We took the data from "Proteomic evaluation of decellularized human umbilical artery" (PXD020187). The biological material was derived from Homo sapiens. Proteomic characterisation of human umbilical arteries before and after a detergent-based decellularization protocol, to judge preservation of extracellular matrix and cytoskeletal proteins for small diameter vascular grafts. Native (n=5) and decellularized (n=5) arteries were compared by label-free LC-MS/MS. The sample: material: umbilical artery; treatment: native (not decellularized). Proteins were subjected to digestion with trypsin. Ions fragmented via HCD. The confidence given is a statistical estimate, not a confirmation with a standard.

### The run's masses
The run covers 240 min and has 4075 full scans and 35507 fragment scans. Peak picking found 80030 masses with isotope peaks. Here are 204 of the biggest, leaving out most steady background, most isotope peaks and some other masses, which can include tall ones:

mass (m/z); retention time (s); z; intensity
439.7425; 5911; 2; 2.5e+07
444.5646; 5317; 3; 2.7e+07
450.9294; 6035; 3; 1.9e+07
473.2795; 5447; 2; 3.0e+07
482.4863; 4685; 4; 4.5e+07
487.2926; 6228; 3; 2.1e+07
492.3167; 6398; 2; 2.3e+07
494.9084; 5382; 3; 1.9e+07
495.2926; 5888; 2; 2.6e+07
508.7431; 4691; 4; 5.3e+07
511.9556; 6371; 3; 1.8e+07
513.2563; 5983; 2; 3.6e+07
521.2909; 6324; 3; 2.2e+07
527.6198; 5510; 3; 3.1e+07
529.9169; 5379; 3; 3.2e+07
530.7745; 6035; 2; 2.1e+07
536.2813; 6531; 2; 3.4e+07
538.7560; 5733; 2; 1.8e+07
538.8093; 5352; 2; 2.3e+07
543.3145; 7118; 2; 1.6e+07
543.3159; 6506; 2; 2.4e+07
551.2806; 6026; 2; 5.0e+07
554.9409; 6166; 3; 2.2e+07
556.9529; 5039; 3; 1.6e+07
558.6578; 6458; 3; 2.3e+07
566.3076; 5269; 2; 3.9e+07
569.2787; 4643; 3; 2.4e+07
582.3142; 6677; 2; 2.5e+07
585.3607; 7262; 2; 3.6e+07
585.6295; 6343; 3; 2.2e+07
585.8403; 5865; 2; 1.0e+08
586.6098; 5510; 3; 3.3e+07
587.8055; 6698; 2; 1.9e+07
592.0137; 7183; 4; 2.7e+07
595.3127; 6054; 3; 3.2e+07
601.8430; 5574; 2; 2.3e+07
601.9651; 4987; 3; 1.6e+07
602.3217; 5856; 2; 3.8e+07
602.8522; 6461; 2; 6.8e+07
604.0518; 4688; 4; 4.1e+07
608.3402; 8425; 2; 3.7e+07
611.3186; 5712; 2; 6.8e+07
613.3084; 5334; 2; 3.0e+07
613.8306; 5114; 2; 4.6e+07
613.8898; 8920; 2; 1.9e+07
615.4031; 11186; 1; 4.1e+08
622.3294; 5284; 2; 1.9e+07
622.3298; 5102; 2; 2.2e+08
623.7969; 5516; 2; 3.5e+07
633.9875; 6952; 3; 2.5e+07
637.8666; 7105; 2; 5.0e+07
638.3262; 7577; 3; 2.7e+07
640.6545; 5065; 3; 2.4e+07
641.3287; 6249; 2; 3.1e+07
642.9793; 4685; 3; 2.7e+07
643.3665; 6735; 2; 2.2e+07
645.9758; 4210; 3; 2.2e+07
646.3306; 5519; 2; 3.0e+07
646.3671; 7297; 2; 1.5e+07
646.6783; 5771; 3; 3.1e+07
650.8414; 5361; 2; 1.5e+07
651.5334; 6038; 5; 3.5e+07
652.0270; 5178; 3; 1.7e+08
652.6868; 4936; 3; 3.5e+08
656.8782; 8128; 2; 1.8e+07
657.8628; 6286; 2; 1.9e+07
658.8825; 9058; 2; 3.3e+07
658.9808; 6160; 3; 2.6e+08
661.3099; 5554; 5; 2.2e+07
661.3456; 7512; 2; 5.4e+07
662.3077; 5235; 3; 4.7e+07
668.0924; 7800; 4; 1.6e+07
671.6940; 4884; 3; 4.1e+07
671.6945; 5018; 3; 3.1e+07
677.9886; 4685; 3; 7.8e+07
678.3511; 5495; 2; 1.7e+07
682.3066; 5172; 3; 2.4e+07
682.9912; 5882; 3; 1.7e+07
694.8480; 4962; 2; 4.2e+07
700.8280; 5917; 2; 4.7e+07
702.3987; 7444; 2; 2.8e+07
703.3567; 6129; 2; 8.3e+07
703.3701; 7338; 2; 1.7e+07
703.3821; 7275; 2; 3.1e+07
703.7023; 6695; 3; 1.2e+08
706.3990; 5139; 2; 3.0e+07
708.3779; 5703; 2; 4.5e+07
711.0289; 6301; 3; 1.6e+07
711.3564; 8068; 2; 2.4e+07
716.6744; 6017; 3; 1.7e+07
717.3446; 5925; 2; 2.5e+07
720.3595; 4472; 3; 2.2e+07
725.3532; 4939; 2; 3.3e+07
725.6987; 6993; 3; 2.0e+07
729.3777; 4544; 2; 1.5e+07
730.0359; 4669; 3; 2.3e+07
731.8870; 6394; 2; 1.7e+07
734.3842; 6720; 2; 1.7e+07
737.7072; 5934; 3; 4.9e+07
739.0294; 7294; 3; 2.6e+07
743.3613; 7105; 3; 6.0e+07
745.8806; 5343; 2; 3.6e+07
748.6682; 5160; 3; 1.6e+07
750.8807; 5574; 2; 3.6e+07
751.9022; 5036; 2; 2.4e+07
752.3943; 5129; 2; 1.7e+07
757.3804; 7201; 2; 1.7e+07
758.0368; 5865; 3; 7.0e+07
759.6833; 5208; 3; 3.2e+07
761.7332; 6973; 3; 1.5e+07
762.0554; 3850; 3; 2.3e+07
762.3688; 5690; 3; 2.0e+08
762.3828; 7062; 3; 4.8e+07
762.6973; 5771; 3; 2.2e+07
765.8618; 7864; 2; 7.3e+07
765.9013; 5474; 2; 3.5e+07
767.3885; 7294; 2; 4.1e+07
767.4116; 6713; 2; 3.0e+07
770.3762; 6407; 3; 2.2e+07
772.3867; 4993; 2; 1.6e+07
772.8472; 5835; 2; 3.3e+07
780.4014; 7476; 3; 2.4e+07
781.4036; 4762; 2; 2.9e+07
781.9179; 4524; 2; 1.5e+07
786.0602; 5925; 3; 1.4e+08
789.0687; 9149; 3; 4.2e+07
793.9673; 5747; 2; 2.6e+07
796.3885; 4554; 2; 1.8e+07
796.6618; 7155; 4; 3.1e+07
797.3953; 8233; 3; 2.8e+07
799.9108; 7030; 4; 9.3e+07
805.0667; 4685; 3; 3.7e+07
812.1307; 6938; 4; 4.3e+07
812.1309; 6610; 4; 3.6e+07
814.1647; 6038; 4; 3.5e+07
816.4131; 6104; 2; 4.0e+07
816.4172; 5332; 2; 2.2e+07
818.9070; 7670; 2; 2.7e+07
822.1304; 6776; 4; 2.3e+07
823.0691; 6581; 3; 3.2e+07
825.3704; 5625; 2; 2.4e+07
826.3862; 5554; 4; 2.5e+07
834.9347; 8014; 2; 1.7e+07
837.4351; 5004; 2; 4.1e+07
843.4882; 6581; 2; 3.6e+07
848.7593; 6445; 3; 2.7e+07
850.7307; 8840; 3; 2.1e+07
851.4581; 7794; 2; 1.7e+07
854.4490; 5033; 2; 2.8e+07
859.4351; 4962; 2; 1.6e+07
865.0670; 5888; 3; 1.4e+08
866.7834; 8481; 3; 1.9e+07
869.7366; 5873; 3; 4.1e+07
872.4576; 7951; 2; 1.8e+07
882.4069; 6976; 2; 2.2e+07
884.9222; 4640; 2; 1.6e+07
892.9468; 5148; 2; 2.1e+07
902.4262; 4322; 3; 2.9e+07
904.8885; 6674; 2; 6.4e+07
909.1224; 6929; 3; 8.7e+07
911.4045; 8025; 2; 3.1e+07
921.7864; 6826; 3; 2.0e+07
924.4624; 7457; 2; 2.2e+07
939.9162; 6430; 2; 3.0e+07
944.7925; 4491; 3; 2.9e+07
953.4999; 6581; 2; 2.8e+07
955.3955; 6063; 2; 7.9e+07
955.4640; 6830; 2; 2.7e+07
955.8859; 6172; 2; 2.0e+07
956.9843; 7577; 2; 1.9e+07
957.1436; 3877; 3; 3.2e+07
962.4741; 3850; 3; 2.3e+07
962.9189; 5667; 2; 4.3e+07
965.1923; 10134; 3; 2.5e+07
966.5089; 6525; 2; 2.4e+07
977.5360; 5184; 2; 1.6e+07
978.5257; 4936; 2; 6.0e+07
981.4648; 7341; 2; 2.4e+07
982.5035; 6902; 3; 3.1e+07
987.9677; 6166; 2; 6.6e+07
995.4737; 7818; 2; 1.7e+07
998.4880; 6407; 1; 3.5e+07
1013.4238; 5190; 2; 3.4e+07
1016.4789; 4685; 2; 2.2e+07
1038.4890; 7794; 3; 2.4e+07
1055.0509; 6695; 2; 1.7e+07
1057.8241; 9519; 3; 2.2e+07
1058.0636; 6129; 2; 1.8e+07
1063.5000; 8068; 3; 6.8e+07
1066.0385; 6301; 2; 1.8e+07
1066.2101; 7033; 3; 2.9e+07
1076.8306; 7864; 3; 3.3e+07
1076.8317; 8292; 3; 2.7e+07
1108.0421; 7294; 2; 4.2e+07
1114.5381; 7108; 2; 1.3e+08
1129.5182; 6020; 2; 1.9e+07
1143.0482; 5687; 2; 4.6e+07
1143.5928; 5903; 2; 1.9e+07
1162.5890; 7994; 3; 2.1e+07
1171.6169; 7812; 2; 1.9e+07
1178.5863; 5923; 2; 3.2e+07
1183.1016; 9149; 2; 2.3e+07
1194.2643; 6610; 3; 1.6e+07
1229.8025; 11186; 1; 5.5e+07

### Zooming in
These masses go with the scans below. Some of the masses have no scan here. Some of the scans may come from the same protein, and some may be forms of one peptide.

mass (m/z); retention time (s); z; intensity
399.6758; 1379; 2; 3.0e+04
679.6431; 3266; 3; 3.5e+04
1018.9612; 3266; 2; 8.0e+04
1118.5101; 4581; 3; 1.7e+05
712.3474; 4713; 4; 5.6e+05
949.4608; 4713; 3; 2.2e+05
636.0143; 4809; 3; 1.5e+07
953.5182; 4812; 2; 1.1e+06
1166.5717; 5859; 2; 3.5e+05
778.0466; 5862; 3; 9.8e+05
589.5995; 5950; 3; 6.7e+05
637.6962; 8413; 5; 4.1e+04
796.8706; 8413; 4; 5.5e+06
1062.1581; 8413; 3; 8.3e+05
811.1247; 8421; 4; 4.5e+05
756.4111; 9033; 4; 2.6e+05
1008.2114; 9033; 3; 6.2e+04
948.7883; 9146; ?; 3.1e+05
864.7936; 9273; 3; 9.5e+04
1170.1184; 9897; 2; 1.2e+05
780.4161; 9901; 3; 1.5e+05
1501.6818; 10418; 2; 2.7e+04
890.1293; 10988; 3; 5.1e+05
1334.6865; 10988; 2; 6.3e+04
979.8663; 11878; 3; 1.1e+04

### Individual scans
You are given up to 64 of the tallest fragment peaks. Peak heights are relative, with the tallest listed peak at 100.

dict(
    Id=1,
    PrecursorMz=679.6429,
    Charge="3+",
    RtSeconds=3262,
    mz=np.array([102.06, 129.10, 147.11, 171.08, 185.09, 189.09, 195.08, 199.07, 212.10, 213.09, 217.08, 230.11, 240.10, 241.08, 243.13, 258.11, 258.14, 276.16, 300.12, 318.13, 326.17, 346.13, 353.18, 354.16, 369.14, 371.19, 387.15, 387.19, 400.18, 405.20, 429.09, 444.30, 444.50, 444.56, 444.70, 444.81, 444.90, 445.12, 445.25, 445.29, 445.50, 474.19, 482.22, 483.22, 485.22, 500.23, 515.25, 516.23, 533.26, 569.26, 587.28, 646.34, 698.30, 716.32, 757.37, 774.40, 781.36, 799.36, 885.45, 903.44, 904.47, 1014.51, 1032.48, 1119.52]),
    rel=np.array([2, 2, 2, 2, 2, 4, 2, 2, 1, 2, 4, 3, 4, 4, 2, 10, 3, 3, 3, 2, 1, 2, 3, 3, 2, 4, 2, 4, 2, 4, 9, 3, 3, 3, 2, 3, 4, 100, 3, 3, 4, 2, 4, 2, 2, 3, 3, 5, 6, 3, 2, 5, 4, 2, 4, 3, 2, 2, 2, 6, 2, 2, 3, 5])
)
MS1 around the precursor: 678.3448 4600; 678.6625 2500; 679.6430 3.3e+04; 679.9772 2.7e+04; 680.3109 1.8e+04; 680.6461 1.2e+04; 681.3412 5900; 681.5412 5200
ID: QEIESETTSEEQIQEEK (0.99)
Peaks accounted for:
102.06,imm. E
129.10,y1-H2O
147.11,y1
230.11,a2
240.10,b2-H2O
241.08,b2-NH3
258.11,b2
258.14,y2-H2O
276.16,y2
300.12,int(SET-H2O)
318.13,int(SET)
346.13,int(ESE)
353.18,b3-H2O
354.16,b3-NH3
369.14,int(EEQ-H2O)
371.19,b3
387.15,int(EEQ)
387.19,y3-H2O
405.20,y3
482.22,b4-H2O
483.22,b4-NH3
500.23,b4
515.25,y4-H2O
516.23,y4-NH3
533.26,y4
569.26,b5-H2O
646.34,y5
698.30,b6-H2O
757.37,y6-NH3
774.40,y6
903.44,y7
1032.48,y8
1119.52,y9

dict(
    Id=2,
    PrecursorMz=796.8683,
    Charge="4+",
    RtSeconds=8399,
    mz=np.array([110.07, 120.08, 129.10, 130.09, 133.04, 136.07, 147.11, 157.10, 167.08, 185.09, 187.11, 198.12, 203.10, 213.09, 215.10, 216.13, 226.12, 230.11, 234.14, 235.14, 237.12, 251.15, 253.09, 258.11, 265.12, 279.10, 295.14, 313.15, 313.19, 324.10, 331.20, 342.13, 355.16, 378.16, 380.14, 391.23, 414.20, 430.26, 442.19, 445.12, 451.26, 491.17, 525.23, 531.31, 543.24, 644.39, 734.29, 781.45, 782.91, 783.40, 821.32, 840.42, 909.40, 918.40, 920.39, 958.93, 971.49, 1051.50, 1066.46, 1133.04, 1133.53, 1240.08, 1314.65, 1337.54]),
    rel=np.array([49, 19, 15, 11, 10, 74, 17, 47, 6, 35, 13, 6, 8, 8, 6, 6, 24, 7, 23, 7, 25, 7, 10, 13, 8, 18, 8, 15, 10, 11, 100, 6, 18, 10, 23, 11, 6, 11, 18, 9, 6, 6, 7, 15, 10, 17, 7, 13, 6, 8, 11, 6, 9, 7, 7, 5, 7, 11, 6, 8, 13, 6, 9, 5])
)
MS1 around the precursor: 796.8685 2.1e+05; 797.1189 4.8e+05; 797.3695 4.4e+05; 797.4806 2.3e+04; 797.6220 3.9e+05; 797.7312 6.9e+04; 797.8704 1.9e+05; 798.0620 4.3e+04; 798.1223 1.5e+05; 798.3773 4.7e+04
ID: SPQETYDVYC[+57.0215]YVDHLDGDVFHLTVPSK (0.99)
Peaks accounted for:
110.07,imm. H
120.08,imm. F
129.10,y1-H2O
130.09,y1-NH3
133.04,imm. C(cam)
136.07,imm. Y
147.11,y1
157.10,a2
167.08,b2-H2O
185.09,b2
187.11,int(DV-CO)
198.12,int(PQ-CO)
215.10,int(DV)
216.13,y2-H2O
226.12,int(PQ)
230.11,int(QE-CO)
234.14,y2
237.12,int(TY-CO)
251.15,int(HL)
253.09,int(DH)
258.11,int(QE)
265.12,int(TY)
279.10,int(YD)
295.14,b3-H2O
313.15,b3
313.19,y3-H2O
324.10,int(YC[+57.0215])
331.20,y3
355.16,int(PQE)
378.16,int(YDV)
380.14,int(TYD)
391.23,y7++
414.20,a4
430.26,y4
442.19,b4
451.26,int(HLTV)
525.23,b5-H2O
531.31,y5
543.24,b5
644.39,y6
734.29,int(PQETYD)
781.45,y7
782.91,y14++
821.32,b7
840.42,y15++
920.39,b8
971.49,y17++
1051.50,y18++
1133.04,y19++
1133.53,y19++ isotope
1240.08,y21++
1314.65,y12

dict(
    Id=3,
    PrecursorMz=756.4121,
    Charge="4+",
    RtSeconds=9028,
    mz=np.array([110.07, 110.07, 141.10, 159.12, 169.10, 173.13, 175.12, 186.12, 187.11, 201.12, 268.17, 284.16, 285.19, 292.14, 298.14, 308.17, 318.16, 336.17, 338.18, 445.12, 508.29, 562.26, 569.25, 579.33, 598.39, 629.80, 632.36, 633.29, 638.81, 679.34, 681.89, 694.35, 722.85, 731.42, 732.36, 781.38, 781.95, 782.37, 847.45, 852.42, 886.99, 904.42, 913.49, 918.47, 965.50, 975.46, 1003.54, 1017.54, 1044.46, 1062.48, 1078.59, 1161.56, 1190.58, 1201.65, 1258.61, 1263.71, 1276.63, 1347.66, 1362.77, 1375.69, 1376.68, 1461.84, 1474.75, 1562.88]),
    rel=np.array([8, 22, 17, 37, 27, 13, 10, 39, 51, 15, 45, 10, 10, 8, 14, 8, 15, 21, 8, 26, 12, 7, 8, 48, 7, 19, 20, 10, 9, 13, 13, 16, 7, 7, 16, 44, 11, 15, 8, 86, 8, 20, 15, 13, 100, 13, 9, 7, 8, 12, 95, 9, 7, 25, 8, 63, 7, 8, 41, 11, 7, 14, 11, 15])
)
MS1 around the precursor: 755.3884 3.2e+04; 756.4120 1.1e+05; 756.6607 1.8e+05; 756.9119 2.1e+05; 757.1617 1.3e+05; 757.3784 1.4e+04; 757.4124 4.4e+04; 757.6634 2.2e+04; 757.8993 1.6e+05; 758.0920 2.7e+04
ID: VSVPTHPEAVGDASLTVVK[+57.0215]LLASDAGLYR (0.90)
Peaks accounted for:
110.07,imm. H
159.12,a2
169.10,b2-H2O
175.12,y1
187.11,b2
201.12,int(SL)
268.17,b3-H2O
284.16,int(SVP)
285.19,int(VK[+57.0215])
298.14,int(PEA)
318.16,int(PTH-H2O)
336.17,int(PTH)
338.18,y2
508.29,y4
562.26,int(PTHPE)
579.33,y5
632.36,y11++
681.89,y12++
694.35,y6
731.42,y13++
781.38,y7
781.95,y14++
852.42,y8
918.47,b9
965.50,y9
1003.54,y19++
1017.54,b10
1078.59,y10
1201.65,y23++
1263.71,y11
1347.66,b14
1362.77,y12
1461.84,y13
1562.88,y14

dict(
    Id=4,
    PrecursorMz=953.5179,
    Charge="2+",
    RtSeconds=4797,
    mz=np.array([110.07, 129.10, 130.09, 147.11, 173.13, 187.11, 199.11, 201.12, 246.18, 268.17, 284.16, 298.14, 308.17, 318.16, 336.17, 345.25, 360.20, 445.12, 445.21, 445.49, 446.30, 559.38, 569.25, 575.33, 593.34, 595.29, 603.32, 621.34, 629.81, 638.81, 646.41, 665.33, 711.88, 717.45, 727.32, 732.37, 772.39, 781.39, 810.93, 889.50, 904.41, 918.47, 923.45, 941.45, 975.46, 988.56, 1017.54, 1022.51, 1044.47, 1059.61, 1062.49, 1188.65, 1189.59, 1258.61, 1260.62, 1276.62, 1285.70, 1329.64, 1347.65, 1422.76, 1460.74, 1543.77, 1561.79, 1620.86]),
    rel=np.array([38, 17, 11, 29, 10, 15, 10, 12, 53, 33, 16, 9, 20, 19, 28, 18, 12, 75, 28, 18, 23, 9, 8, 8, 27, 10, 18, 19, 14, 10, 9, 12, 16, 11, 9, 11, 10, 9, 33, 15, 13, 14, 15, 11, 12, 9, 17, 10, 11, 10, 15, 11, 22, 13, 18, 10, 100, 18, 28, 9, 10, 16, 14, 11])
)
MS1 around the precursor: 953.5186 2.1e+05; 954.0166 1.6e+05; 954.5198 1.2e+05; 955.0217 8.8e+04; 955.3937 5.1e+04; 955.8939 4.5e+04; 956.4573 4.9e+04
Relative to scan 3, this peptide measures about 1116.60 Da lighter. Shared peaks include scan 3's b2, b9, b10 and b14. Shifted by that mass: scan 3's y11 to 147.11 (y1 here), y12 to 246.18 (y2 here), y13 to 345.25 (y3 here).
ID: VSVPTHPEAVGDASLTVVK (0.99)
Peaks accounted for:
110.07,imm. H
130.09,y1-NH3
147.11,y1
173.13,int(SL-CO)
187.11,b2
199.11,int(PT)
201.12,int(SL)
246.18,y2
268.17,b3-H2O
284.16,int(SVP)
298.14,int(PEA)
318.16,int(PTH-H2O)
336.17,int(PTH)
345.25,y3
446.30,y4
559.38,y5
593.34,a6
595.29,b12++
603.32,b6-H2O
621.34,b6
646.41,y6
665.33,b14-H2O++
711.88,y14++
717.45,y7
772.39,b16-H2O++
781.39,b16++
810.93,y16++
889.50,y9
918.47,b9
988.56,y10
1017.54,b10
1059.61,y11
1188.65,y12
1189.59,b12
1260.62,b13
1285.70,y13
1329.64,b14-H2O
1347.65,b14
1422.76,y14
1460.74,b15
1543.77,b16-H2O
1561.79,b16
1620.86,y16

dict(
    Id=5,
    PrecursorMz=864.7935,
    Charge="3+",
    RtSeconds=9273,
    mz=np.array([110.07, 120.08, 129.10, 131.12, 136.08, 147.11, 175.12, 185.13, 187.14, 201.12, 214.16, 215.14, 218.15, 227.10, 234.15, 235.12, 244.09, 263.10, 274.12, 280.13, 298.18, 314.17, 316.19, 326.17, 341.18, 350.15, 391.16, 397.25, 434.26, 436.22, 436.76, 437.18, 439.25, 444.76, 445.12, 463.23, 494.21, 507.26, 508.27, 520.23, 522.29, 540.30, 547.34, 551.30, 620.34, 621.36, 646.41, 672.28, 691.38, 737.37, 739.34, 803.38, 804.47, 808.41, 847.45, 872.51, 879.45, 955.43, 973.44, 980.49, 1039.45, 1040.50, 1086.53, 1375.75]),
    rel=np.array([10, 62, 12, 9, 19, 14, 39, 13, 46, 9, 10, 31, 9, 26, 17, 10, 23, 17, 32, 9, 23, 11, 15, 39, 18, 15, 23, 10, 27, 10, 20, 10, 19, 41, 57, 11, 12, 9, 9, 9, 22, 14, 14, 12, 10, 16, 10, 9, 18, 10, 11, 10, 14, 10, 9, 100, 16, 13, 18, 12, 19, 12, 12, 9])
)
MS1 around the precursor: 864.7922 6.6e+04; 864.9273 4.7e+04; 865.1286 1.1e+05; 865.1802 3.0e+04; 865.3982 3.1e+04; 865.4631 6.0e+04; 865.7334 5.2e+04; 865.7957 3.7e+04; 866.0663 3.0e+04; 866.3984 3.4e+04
ID: TLTVGSDESTLIFDQIPEVITVSK (0.90)
Peaks accounted for:
120.08,imm. F
129.10,y1-H2O
147.11,y1
187.14,a2
215.14,b2
234.15,y2
298.18,b3-H2O
316.19,b3
326.17,int(PEV)
391.16,int(FDQ)
397.25,b4-H2O
434.26,y4
436.76,y8++
439.25,int(IPEV)
540.30,int(PEVIT)
547.34,y5
646.41,y6
803.38,b8
872.51,y8
973.44,b10-H2O
1086.53,b11-H2O
1375.75,y12

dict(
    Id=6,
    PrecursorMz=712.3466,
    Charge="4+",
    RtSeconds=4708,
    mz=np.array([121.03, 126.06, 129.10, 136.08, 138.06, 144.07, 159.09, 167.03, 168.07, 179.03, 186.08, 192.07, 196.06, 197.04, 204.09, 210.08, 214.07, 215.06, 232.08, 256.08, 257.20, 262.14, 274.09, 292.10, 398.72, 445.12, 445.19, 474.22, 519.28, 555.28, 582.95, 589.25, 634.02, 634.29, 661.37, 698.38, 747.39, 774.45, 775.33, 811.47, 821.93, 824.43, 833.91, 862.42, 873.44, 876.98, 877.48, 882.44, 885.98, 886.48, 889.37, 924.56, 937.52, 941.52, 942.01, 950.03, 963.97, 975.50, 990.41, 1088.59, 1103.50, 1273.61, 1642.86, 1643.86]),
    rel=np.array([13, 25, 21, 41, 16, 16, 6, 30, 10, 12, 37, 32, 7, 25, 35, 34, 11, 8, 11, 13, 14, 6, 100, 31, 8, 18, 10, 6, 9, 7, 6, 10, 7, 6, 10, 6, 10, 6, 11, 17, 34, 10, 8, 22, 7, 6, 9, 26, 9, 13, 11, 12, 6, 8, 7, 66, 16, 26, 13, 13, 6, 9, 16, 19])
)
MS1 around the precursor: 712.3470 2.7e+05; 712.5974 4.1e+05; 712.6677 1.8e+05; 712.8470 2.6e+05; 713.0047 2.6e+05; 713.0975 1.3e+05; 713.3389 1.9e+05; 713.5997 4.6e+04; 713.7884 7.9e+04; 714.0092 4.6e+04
ID: KKPT[+947.3230]ENIIIDLDKEDK (0.90)
Peaks accounted for:
129.10,b2++
138.06,HexNAc fragment oxonium
144.07,HexNAc fragment oxonium
168.07,HexNAc-2H2O oxonium
186.08,HexNAc-H2O oxonium
204.09,HexNAc oxonium
257.20,b2
262.14,y2
274.09,NeuAc-H2O oxonium
292.10,NeuAc oxonium
519.28,y4
555.28,int(PTENI)
698.38,b6
747.39,y6
811.47,b7
821.93,y14++
862.42,y7
876.98,b15++
877.48,y15-NH3++
885.98,y15++
886.48,y15++ isotope
924.56,b8
950.03,Y0++
975.50,y8
1088.59,y9
1642.86,y14
1643.86,y14 isotope

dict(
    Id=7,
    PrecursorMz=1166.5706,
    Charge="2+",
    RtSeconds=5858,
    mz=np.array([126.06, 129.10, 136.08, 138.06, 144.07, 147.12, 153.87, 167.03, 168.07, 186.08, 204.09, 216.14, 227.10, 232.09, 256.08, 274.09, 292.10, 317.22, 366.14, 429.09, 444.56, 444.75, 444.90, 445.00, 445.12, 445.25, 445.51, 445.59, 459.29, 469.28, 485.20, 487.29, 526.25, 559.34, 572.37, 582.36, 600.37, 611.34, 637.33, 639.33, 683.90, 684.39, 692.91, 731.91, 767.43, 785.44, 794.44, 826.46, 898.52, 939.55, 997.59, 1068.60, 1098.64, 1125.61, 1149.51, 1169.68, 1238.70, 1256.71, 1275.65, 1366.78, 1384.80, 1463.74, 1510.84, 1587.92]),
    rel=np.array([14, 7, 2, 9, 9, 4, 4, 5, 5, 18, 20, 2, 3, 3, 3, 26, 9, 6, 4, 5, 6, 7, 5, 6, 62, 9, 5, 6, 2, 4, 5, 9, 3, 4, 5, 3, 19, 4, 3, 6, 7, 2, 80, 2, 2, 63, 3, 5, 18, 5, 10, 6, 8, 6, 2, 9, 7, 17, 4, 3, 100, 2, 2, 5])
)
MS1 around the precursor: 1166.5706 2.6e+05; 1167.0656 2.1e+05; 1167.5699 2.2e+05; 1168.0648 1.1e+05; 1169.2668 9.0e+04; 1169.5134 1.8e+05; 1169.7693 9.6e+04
ID: KSATVIPEIEGIK + O-linked sugar of composition HexNAc1Hex1NeuAc2 (+947.323 Da) (site open) (0.90)
Peaks accounted for:
138.06,HexNAc fragment oxonium
144.07,HexNAc fragment oxonium
168.07,HexNAc-2H2O oxonium
186.08,HexNAc-H2O oxonium
204.09,HexNAc oxonium
216.14,b2
227.10,int(PE)
274.09,NeuAc-H2O oxonium
292.10,NeuAc oxonium
317.22,y3
366.14,HexHexNAc oxonium
459.29,a5
469.28,b5-H2O
487.29,b5
559.34,y5
572.37,a6
582.36,b6-H2O
600.37,b6
611.34,b12-NH3++
692.91,Y0++
767.43,y7-H2O
785.44,y7
794.44,Y1++
826.46,b8
898.52,y8
939.55,b9
997.59,y9
1068.60,b10
1098.64,y10
1125.61,b11
1169.68,y11
1238.70,b12
1256.71,y12
1384.80,Y0

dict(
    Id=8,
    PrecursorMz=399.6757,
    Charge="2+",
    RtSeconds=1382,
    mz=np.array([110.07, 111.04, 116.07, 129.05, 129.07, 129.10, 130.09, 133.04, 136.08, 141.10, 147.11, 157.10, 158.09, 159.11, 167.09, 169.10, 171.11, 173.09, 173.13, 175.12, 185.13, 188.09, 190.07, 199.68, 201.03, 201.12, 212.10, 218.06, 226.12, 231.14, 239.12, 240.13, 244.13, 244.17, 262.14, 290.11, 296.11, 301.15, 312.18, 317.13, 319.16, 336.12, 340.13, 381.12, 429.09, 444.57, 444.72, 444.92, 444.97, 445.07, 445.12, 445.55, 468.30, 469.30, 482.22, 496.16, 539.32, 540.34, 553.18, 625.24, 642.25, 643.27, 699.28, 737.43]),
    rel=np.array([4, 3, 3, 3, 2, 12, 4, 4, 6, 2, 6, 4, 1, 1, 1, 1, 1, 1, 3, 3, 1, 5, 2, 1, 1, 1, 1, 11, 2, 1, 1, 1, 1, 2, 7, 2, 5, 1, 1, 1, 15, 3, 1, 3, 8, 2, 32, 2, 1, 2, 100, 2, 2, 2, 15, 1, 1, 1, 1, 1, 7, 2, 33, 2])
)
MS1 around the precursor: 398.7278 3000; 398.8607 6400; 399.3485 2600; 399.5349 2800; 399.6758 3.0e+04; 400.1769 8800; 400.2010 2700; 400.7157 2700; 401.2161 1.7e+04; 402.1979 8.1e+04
ID: VGC[+57.0215]YGDK (0.99)
Peaks accounted for:
129.10,a2
130.09,y1-NH3
133.04,imm. C(cam)
136.08,imm. Y
147.11,y1
157.10,b2
244.13,y2-H2O
262.14,y2
301.15,y3-H2O
317.13,b3
319.16,y3
336.12,int(YGD)
381.12,int(GC[+57.0215]Y)
482.22,y4
642.25,y5
699.28,y6

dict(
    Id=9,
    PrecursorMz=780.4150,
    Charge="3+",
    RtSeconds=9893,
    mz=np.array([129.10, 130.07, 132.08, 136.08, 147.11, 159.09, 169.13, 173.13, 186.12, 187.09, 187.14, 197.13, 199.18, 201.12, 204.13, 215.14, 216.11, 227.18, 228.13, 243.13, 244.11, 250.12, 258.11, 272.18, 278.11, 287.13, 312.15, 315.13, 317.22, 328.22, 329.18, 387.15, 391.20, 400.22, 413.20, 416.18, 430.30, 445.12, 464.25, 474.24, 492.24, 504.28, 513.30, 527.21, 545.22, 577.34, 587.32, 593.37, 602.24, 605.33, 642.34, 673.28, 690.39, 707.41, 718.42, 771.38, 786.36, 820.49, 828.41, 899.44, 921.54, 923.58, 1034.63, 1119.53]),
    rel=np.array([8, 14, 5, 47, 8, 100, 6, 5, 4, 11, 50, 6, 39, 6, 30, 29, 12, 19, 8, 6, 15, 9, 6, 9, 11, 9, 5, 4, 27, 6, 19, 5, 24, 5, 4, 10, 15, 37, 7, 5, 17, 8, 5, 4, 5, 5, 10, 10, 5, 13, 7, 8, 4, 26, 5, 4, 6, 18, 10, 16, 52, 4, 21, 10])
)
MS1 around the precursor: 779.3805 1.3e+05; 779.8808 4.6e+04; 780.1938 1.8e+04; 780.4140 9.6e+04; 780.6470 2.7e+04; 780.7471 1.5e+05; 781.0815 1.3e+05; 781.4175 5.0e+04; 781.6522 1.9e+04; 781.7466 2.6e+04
ID: IITGQEEGAYGWITINYLLGK (0.99)
Peaks accounted for:
129.10,y1-H2O
136.08,imm. Y
147.11,y1
159.09,imm. W
186.12,y2-H2O
187.14,int(IT-CO)
197.13,int(IT-H2O)
199.18,a2
204.13,y2
215.14,int(IT)
216.11,int(GW-CO)
227.18,b2
228.13,int(IN)
244.11,int(GW)
250.12,int(NY-CO)
258.11,int(QE)
278.11,int(NY)
287.13,int(TGQ)
315.13,int(GQE)
317.22,y3
328.22,b3
329.18,int(TIN)
387.15,int(QEE)
391.20,int(INY)
400.22,int(ITGQ)
416.18,int(TGQE)
430.30,y4
492.24,int(TINY)
504.28,int(INYL)
513.30,b5
593.37,y5
642.34,b6
690.39,y6-NH3
707.41,y6
771.38,b7
820.49,y7
828.41,b8
899.44,b9
921.54,y8
1034.63,y9
1119.53,b11

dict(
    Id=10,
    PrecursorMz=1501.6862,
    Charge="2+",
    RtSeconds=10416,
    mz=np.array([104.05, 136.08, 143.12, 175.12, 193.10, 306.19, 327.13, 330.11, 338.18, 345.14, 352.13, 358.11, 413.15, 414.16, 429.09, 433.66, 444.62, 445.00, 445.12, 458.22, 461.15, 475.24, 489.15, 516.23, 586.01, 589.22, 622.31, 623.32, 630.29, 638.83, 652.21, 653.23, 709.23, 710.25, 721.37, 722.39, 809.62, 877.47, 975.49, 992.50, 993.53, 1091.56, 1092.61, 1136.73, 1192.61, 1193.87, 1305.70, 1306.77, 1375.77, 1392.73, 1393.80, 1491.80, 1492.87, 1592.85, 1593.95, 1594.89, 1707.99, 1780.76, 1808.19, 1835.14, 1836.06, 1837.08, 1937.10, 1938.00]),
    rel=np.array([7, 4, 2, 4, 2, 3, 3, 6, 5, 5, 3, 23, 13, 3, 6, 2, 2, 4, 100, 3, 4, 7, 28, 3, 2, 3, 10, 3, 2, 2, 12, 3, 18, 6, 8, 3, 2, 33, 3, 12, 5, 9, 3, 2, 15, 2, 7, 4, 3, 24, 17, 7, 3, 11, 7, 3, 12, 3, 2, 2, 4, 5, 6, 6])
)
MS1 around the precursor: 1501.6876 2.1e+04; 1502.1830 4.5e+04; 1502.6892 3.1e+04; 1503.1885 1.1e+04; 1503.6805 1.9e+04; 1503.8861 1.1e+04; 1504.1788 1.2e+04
ID: C[+39.9949]DVMYGIEDTQDTVSLTVDGVVFHYR (0.70); or anything else (0.30)
Peaks accounted for:
104.05,imm. M
136.08,imm. Y
175.12,y1
330.11,a3
338.18,y2
352.13,int(MYG)
358.11,b3
458.22,y3-NH3
461.15,a4
475.24,y3
489.15,b4
622.31,y4
652.21,b5
709.23,b6
721.37,y5
877.47,y7
992.50,y8
1091.56,y9
1192.61,y10
1305.70,y11
1392.73,y12
1491.80,y13
1592.85,y14

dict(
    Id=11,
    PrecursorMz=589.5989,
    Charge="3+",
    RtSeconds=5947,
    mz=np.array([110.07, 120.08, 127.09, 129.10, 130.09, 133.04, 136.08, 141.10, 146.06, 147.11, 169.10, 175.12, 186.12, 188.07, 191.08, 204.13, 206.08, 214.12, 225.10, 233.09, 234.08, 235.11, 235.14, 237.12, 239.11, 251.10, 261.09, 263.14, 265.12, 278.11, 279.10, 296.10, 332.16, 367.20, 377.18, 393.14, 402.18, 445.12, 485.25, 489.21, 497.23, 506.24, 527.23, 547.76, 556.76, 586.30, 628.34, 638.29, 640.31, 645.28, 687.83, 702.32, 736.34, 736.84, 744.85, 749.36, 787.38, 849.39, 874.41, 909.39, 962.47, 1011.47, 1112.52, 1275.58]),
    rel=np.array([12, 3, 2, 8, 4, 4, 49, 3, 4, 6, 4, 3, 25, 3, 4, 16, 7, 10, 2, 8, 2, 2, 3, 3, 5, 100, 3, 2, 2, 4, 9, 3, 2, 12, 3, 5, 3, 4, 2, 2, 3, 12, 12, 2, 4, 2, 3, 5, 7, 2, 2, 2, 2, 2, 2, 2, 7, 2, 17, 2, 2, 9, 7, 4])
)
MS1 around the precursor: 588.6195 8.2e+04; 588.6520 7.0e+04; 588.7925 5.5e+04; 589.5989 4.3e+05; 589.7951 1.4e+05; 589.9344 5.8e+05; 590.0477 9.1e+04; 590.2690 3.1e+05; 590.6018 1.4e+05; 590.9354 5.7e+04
ID: DYNVYTHSFLC[+57.0215]YGK (0.99)
Peaks accounted for:
110.07,imm. H
120.08,imm. F
129.10,y1-H2O
130.09,y1-NH3
133.04,imm. C(cam)
136.08,imm. Y
147.11,y1
186.12,y2-H2O
204.13,y2
214.12,int(NV)
225.10,int(HS)
235.11,int(SF)
235.14,int(VY-CO)
237.12,int(YT-CO)
239.11,int(TH)
251.10,a2
261.09,b2-H2O
263.14,int(VY)
265.12,int(YT)
278.11,int(YN)
279.10,b2
367.20,y3
377.18,int(YNV)
393.14,b3
402.18,int(YTH)
485.25,int(HSFL)
489.21,int(YTHS)
497.23,y8-H2O++
506.24,y8++
527.23,y4
547.76,y9-H2O++
556.76,y9++
638.29,y10++
640.31,y5
687.83,y11++
736.34,y12-NH3++
736.84,y12-NH3++ isotope
744.85,y12++
787.38,y6
874.41,y7
1011.47,y8
1112.52,y9
1275.58,y10

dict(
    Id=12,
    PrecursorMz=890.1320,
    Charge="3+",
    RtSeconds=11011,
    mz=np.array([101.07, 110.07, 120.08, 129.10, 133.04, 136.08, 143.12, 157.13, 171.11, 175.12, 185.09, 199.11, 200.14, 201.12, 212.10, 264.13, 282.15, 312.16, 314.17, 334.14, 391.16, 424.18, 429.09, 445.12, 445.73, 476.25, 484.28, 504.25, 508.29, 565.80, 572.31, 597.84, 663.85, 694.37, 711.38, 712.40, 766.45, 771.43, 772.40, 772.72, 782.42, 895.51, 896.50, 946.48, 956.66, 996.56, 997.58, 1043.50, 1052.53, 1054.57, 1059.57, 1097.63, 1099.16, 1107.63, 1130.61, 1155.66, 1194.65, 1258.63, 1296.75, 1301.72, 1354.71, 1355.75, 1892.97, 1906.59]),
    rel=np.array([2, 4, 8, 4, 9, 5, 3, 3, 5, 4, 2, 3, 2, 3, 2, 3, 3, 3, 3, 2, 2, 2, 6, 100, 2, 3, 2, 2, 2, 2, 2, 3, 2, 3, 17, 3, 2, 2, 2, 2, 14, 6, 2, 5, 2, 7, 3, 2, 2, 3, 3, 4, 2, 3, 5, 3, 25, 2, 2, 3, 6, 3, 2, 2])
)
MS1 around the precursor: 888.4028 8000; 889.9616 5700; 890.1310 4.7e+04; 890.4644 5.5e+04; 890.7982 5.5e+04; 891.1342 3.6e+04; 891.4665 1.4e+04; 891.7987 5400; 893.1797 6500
ID: FGEGLLEAELAALC[+57.0215]PTTLAPYYLR (0.90)
Peaks accounted for:
120.08,imm. F
133.04,imm. C(cam)
136.08,imm. Y
175.12,y1
314.17,int(LEA)
334.14,b3
391.16,b4
504.25,b5
597.84,y10++
694.37,y5-NH3
711.38,y5
782.42,y6
895.51,y7
996.56,y8
1130.61,y20-H2O++
1194.65,y10
1354.71,y11

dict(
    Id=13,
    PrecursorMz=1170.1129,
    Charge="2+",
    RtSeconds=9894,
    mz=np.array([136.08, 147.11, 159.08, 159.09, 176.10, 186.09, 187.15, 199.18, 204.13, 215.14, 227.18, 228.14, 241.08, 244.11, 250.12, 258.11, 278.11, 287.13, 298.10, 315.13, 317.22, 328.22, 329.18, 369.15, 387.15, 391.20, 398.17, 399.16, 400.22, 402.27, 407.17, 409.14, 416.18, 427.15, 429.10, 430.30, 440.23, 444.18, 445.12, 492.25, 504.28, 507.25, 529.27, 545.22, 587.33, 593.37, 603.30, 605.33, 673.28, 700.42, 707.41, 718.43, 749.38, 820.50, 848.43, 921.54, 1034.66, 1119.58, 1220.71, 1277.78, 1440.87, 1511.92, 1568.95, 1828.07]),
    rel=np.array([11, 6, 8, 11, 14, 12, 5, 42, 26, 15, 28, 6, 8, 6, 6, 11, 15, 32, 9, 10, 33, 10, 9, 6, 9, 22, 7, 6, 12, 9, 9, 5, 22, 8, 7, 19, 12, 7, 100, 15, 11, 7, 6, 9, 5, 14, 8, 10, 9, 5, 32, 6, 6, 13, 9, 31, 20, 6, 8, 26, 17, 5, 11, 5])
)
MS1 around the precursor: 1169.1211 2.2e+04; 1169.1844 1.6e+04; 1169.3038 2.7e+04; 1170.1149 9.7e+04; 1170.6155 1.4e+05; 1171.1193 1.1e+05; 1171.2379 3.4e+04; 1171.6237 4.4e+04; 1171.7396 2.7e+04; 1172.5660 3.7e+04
Same neutral mass as scan 9, at another charge and at about the same time. Shared peaks include that scan's y1, y2, y3, y4, y5, y6, y7 and y8.
ID: IITGQEEGAYGWITINYLLGK (0.99)
Peaks accounted for:
136.08,imm. Y
147.11,y1
159.09,imm. W
199.18,a2
204.13,y2
227.18,b2
258.11,int(EGA)
287.13,int(TGQ)
315.13,int(GQE)
317.22,y3
328.22,b3
329.18,int(TIN)
387.15,int(QEE)
391.20,int(INY)
400.22,int(ITGQ)
407.17,int(YGW)
416.18,int(TGQE)
430.30,y4
492.25,int(TINY)
504.28,int(INYL)
593.37,y5
707.41,y6
820.50,y7
921.54,y8
1220.71,y10

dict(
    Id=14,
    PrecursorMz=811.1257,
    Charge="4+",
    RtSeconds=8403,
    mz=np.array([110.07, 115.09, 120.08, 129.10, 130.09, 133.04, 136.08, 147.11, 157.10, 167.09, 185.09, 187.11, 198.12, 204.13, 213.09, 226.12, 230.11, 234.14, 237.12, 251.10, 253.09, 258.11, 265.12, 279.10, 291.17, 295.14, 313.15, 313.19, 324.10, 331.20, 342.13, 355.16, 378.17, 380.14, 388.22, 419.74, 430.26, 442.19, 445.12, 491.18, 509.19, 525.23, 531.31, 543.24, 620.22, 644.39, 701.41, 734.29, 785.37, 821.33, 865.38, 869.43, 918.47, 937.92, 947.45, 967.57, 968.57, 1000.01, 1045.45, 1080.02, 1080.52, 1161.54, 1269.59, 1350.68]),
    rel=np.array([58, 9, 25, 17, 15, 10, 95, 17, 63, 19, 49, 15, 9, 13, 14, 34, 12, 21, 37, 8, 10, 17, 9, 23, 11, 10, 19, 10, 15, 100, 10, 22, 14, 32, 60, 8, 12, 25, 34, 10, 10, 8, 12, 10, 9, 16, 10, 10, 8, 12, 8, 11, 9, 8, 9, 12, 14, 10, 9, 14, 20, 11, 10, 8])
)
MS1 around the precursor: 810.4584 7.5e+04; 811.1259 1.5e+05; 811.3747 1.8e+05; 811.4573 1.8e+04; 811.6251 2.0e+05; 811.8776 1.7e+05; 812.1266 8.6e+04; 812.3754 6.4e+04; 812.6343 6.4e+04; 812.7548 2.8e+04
Compared with scan 2, this peptide measures about 57.03 Da heavier. Recurring here: that scan's b5, b7, y1, y2, y3, y4, y5 and y6. Shifted by that mass, divided by the ion's charge: scan 2's y7++ to 419.74, y17++ to 1000.01, y18++ to 1080.02, y19++ to 1161.54.
ID: SPQETYDVYC[+57.0215]YVDHLDGDVFH[+57.0215]LTVPSK (0.60); or SPQETYDVYC[+57.0215]YVDH[+57.0215]LDGDVFHLTVPSK (0.10); or anything else (0.30)
Same sequence; the site is what is uncertain.
Peaks accounted for, assuming the first:
110.07,imm. H
120.08,imm. F
129.10,y1-H2O
130.09,y1-NH3
133.04,imm. C(cam)
136.08,imm. Y
147.11,y1
157.10,a2
185.09,b2
198.12,int(PQ-CO)
226.12,int(PQ)
230.11,int(QE-CO)
234.14,y2
237.12,int(TY-CO)
251.10,int(YD-CO)
253.09,int(DH)
258.11,int(QE)
265.12,int(TY)
279.10,int(YD)
295.14,b3-H2O
313.15,b3
313.19,y3-H2O
324.10,int(YC[+57.0215])
331.20,y3
355.16,int(PQE)
378.17,int(YDV)
380.14,int(TYD)
419.74,y7++
430.26,y4
442.19,b4
509.19,int(ETYD)
525.23,b5-H2O
531.31,y5
543.24,b5
644.39,y6
821.33,b7
918.47,y16++
1000.01,y17++
1080.02,y18++
1080.52,y18++ isotope
1161.54,y19++

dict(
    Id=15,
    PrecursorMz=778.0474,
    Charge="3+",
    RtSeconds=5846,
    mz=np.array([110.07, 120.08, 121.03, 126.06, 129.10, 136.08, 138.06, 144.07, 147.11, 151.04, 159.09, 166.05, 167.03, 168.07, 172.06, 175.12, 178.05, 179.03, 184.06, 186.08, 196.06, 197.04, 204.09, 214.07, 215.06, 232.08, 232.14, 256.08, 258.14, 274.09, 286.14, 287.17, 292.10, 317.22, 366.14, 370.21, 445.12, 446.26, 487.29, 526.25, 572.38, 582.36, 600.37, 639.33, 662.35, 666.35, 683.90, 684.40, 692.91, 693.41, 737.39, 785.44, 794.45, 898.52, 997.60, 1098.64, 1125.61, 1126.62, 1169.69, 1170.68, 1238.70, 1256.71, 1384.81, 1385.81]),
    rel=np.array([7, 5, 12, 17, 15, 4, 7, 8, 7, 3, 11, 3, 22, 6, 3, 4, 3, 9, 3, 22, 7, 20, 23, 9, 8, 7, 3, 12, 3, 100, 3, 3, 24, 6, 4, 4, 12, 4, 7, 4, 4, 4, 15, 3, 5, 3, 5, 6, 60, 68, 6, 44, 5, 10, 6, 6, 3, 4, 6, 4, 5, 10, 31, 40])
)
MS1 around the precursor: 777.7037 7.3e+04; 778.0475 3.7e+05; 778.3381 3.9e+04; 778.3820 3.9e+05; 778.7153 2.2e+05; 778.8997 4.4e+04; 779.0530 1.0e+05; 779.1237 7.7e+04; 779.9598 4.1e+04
ID: KSATVIPEIEGIK plus O-linked sugar of composition HexNAc1Hex1NeuAc2 (+947.323 Da), site not determined (0.90)
Peaks accounted for:
129.10,y1-H2O
138.06,HexNAc fragment oxonium
144.07,HexNAc fragment oxonium
147.11,y1
168.07,HexNAc-2H2O oxonium
186.08,HexNAc-H2O oxonium
204.09,HexNAc oxonium
274.09,NeuAc-H2O oxonium
287.17,b3
292.10,NeuAc oxonium
317.22,y3
366.14,HexHexNAc oxonium
370.21,b4-H2O
446.26,y4
487.29,b5
526.25,int(PEIEG)
572.38,a6
582.36,b6-H2O
600.37,b6
639.33,int(PEIEGI)
692.91,Y0++
693.41,Y0++ isotope
785.44,y7
794.45,Y1++
898.52,y8
997.60,y9
1098.64,y10
1125.61,b11
1169.69,y11
1238.70,b12
1256.71,y12
1384.81,Y0
1385.81,Y0 isotope

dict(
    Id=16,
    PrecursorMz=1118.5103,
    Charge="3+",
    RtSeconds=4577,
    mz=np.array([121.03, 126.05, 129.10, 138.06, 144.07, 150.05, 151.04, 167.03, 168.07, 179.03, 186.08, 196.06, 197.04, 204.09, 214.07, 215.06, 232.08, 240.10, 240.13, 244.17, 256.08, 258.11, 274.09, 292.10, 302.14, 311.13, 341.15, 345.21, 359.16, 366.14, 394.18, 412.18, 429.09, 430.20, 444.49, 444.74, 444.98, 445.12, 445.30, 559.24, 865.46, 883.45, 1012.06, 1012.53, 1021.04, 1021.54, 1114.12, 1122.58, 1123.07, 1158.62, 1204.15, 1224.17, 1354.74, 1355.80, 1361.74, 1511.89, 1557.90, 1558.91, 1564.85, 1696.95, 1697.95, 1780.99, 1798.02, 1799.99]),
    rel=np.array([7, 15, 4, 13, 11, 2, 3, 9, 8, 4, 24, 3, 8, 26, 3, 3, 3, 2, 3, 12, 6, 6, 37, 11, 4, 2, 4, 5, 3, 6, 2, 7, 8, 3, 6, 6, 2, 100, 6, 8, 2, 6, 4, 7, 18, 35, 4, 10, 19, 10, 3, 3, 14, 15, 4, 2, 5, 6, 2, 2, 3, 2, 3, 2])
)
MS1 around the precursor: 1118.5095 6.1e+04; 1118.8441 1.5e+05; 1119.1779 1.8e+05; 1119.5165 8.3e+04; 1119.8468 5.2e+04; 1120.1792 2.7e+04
ID: EQTAEKPVPALSSTAWTPK with O-linked sugar of composition HexNAc2Hex2NeuAc2 (+1312.455 Da); the site is not settled (0.90)
Peaks accounted for:
129.10,y1-H2O
138.06,HexNAc fragment oxonium
144.07,HexNAc fragment oxonium
168.07,HexNAc-2H2O oxonium
186.08,HexNAc-H2O oxonium
204.09,HexNAc oxonium
240.10,b2-H2O
244.17,y2
258.11,b2
274.09,NeuAc-H2O oxonium
292.10,NeuAc oxonium
302.14,int(TAE)
341.15,b3-H2O
345.21,y3
359.16,b3
366.14,HexHexNAc oxonium
412.18,b4-H2O
430.20,b4
559.24,b5
883.45,b8
1021.04,Y0++
1021.54,Y0++ isotope
1122.58,Y1++
1123.07,Y1++ isotope
1158.62,y11
1354.74,y13

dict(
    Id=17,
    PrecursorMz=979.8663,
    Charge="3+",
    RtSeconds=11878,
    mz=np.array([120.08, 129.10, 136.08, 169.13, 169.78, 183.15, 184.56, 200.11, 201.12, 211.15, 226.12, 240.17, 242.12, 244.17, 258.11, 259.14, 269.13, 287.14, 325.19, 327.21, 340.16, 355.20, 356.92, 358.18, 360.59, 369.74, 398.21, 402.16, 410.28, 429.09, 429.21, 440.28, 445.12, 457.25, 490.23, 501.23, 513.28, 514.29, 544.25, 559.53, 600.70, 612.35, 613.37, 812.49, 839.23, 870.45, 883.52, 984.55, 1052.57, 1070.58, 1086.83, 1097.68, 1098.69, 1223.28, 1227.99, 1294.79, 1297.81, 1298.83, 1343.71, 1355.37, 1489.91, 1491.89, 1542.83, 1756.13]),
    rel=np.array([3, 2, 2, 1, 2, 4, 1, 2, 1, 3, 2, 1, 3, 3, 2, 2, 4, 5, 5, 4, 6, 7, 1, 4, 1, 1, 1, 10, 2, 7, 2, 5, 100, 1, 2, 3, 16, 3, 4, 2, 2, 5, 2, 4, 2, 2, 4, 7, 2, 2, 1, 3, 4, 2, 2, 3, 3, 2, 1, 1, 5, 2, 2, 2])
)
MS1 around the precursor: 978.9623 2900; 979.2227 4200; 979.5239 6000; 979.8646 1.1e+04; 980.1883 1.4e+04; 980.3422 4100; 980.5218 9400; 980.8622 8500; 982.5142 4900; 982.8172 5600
ID: AREGSLPGNSTISIRAPVYLGSPPSGKPK with an M+1 precursor (0.35); or AREGSLPGN[+0.9840]STISIRAPVYLGSPPSGKPK (0.25); or anything else (0.40)
Either deamidation, or the instrument picked a heavier isotope.
Peaks accounted for, assuming the first:
129.10,y1-H2O
136.08,imm. Y
242.12,b5-H2O++
244.17,y2
340.16,b3-NH3
501.23,b5
613.37,y6
984.55,y19++
1070.58,b21++

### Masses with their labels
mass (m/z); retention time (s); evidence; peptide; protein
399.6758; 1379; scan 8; VGC[+57.0215]YGDK; VCAN
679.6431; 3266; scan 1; QEIESETTSEEQIQEEK; VCAN
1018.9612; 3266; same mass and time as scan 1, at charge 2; QEIESETTSEEQIQEEK; VCAN
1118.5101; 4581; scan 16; EQTAEKPVPALSSTAWTPK and O-linked sugar of composition HexNAc2Hex2NeuAc2 (+1312.455 Da), position not fixed by the fragments; VCAN
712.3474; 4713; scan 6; KKPT[+947.3230]ENIIIDLDKEDK; VCAN
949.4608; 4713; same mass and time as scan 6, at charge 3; KKPT[+947.3230]ENIIIDLDKEDK; VCAN
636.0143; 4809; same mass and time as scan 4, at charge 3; VSVPTHPEAVGDASLTVVK; VCAN
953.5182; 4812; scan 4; VSVPTHPEAVGDASLTVVK; VCAN
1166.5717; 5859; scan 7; KSATVIPEIEGIK and O-linked sugar of composition HexNAc1Hex1NeuAc2 (+947.323 Da), position not fixed by the fragments; VCAN
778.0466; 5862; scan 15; KSATVIPEIEGIK + O-linked sugar of composition HexNAc1Hex1NeuAc2 (+947.323 Da) (site open); VCAN
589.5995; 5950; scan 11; DYNVYTHSFLC[+57.0215]YGK; ENTPD1
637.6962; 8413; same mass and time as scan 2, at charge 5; SPQETYDVYC[+57.0215]YVDHLDGDVFHLTVPSK; VCAN
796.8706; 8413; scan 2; SPQETYDVYC[+57.0215]YVDHLDGDVFHLTVPSK; VCAN
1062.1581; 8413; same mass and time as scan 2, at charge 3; SPQETYDVYC[+57.0215]YVDHLDGDVFHLTVPSK; VCAN
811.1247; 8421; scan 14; SPQETYDVYC[+57.0215]YVDHLDGDVFH[+57.0215]LTVPSK (uncertain); VCAN, if the peptide is right
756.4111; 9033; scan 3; VSVPTHPEAVGDASLTVVK[+57.0215]LLASDAGLYR; VCAN
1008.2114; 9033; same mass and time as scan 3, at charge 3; VSVPTHPEAVGDASLTVVK[+57.0215]LLASDAGLYR; VCAN
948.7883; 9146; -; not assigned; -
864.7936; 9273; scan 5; TLTVGSDESTLIFDQIPEVITVSK; VCAN
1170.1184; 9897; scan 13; IITGQEEGAYGWITINYLLGK; ENTPD1
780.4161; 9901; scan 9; IITGQEEGAYGWITINYLLGK; ENTPD1
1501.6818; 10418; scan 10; C[+39.9949]DVMYGIEDTQDTVSLTVDGVVFHYR (uncertain); VCAN, if the peptide is right
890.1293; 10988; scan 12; FGEGLLEAELAALC[+57.0215]PTTLAPYYLR; HSPB6
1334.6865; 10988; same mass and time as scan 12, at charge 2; FGEGLLEAELAALC[+57.0215]PTTLAPYYLR; HSPB6
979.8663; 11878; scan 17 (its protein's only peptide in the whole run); AREGSLPGNSTISIRAPVYLGSPPSGKPK with an M+1 precursor (only a guess); LAMA3, if the peptide is right (rests on one peptide)

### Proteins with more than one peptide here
- Scans 1, 2, 3, 4, 5, 6, 7, 8, 15 and 16: 9 peptides of Versican core protein (VCAN, P13611). These scans cover residues 101-129, 215-221, 234-260, 561-584, 1039-1057, 2108-2124, 2537-2552 and 2698-2710 of its 3396 residues. Scans 10 and 14 may belong here too.
- Scans 9, 11 and 13: 2 peptides of Ectonucleoside triphosphate diphosphohydrolase 1 (ENTPD1, P49961). These scans cover residues 168-188 and 245-258 of its 510 residues.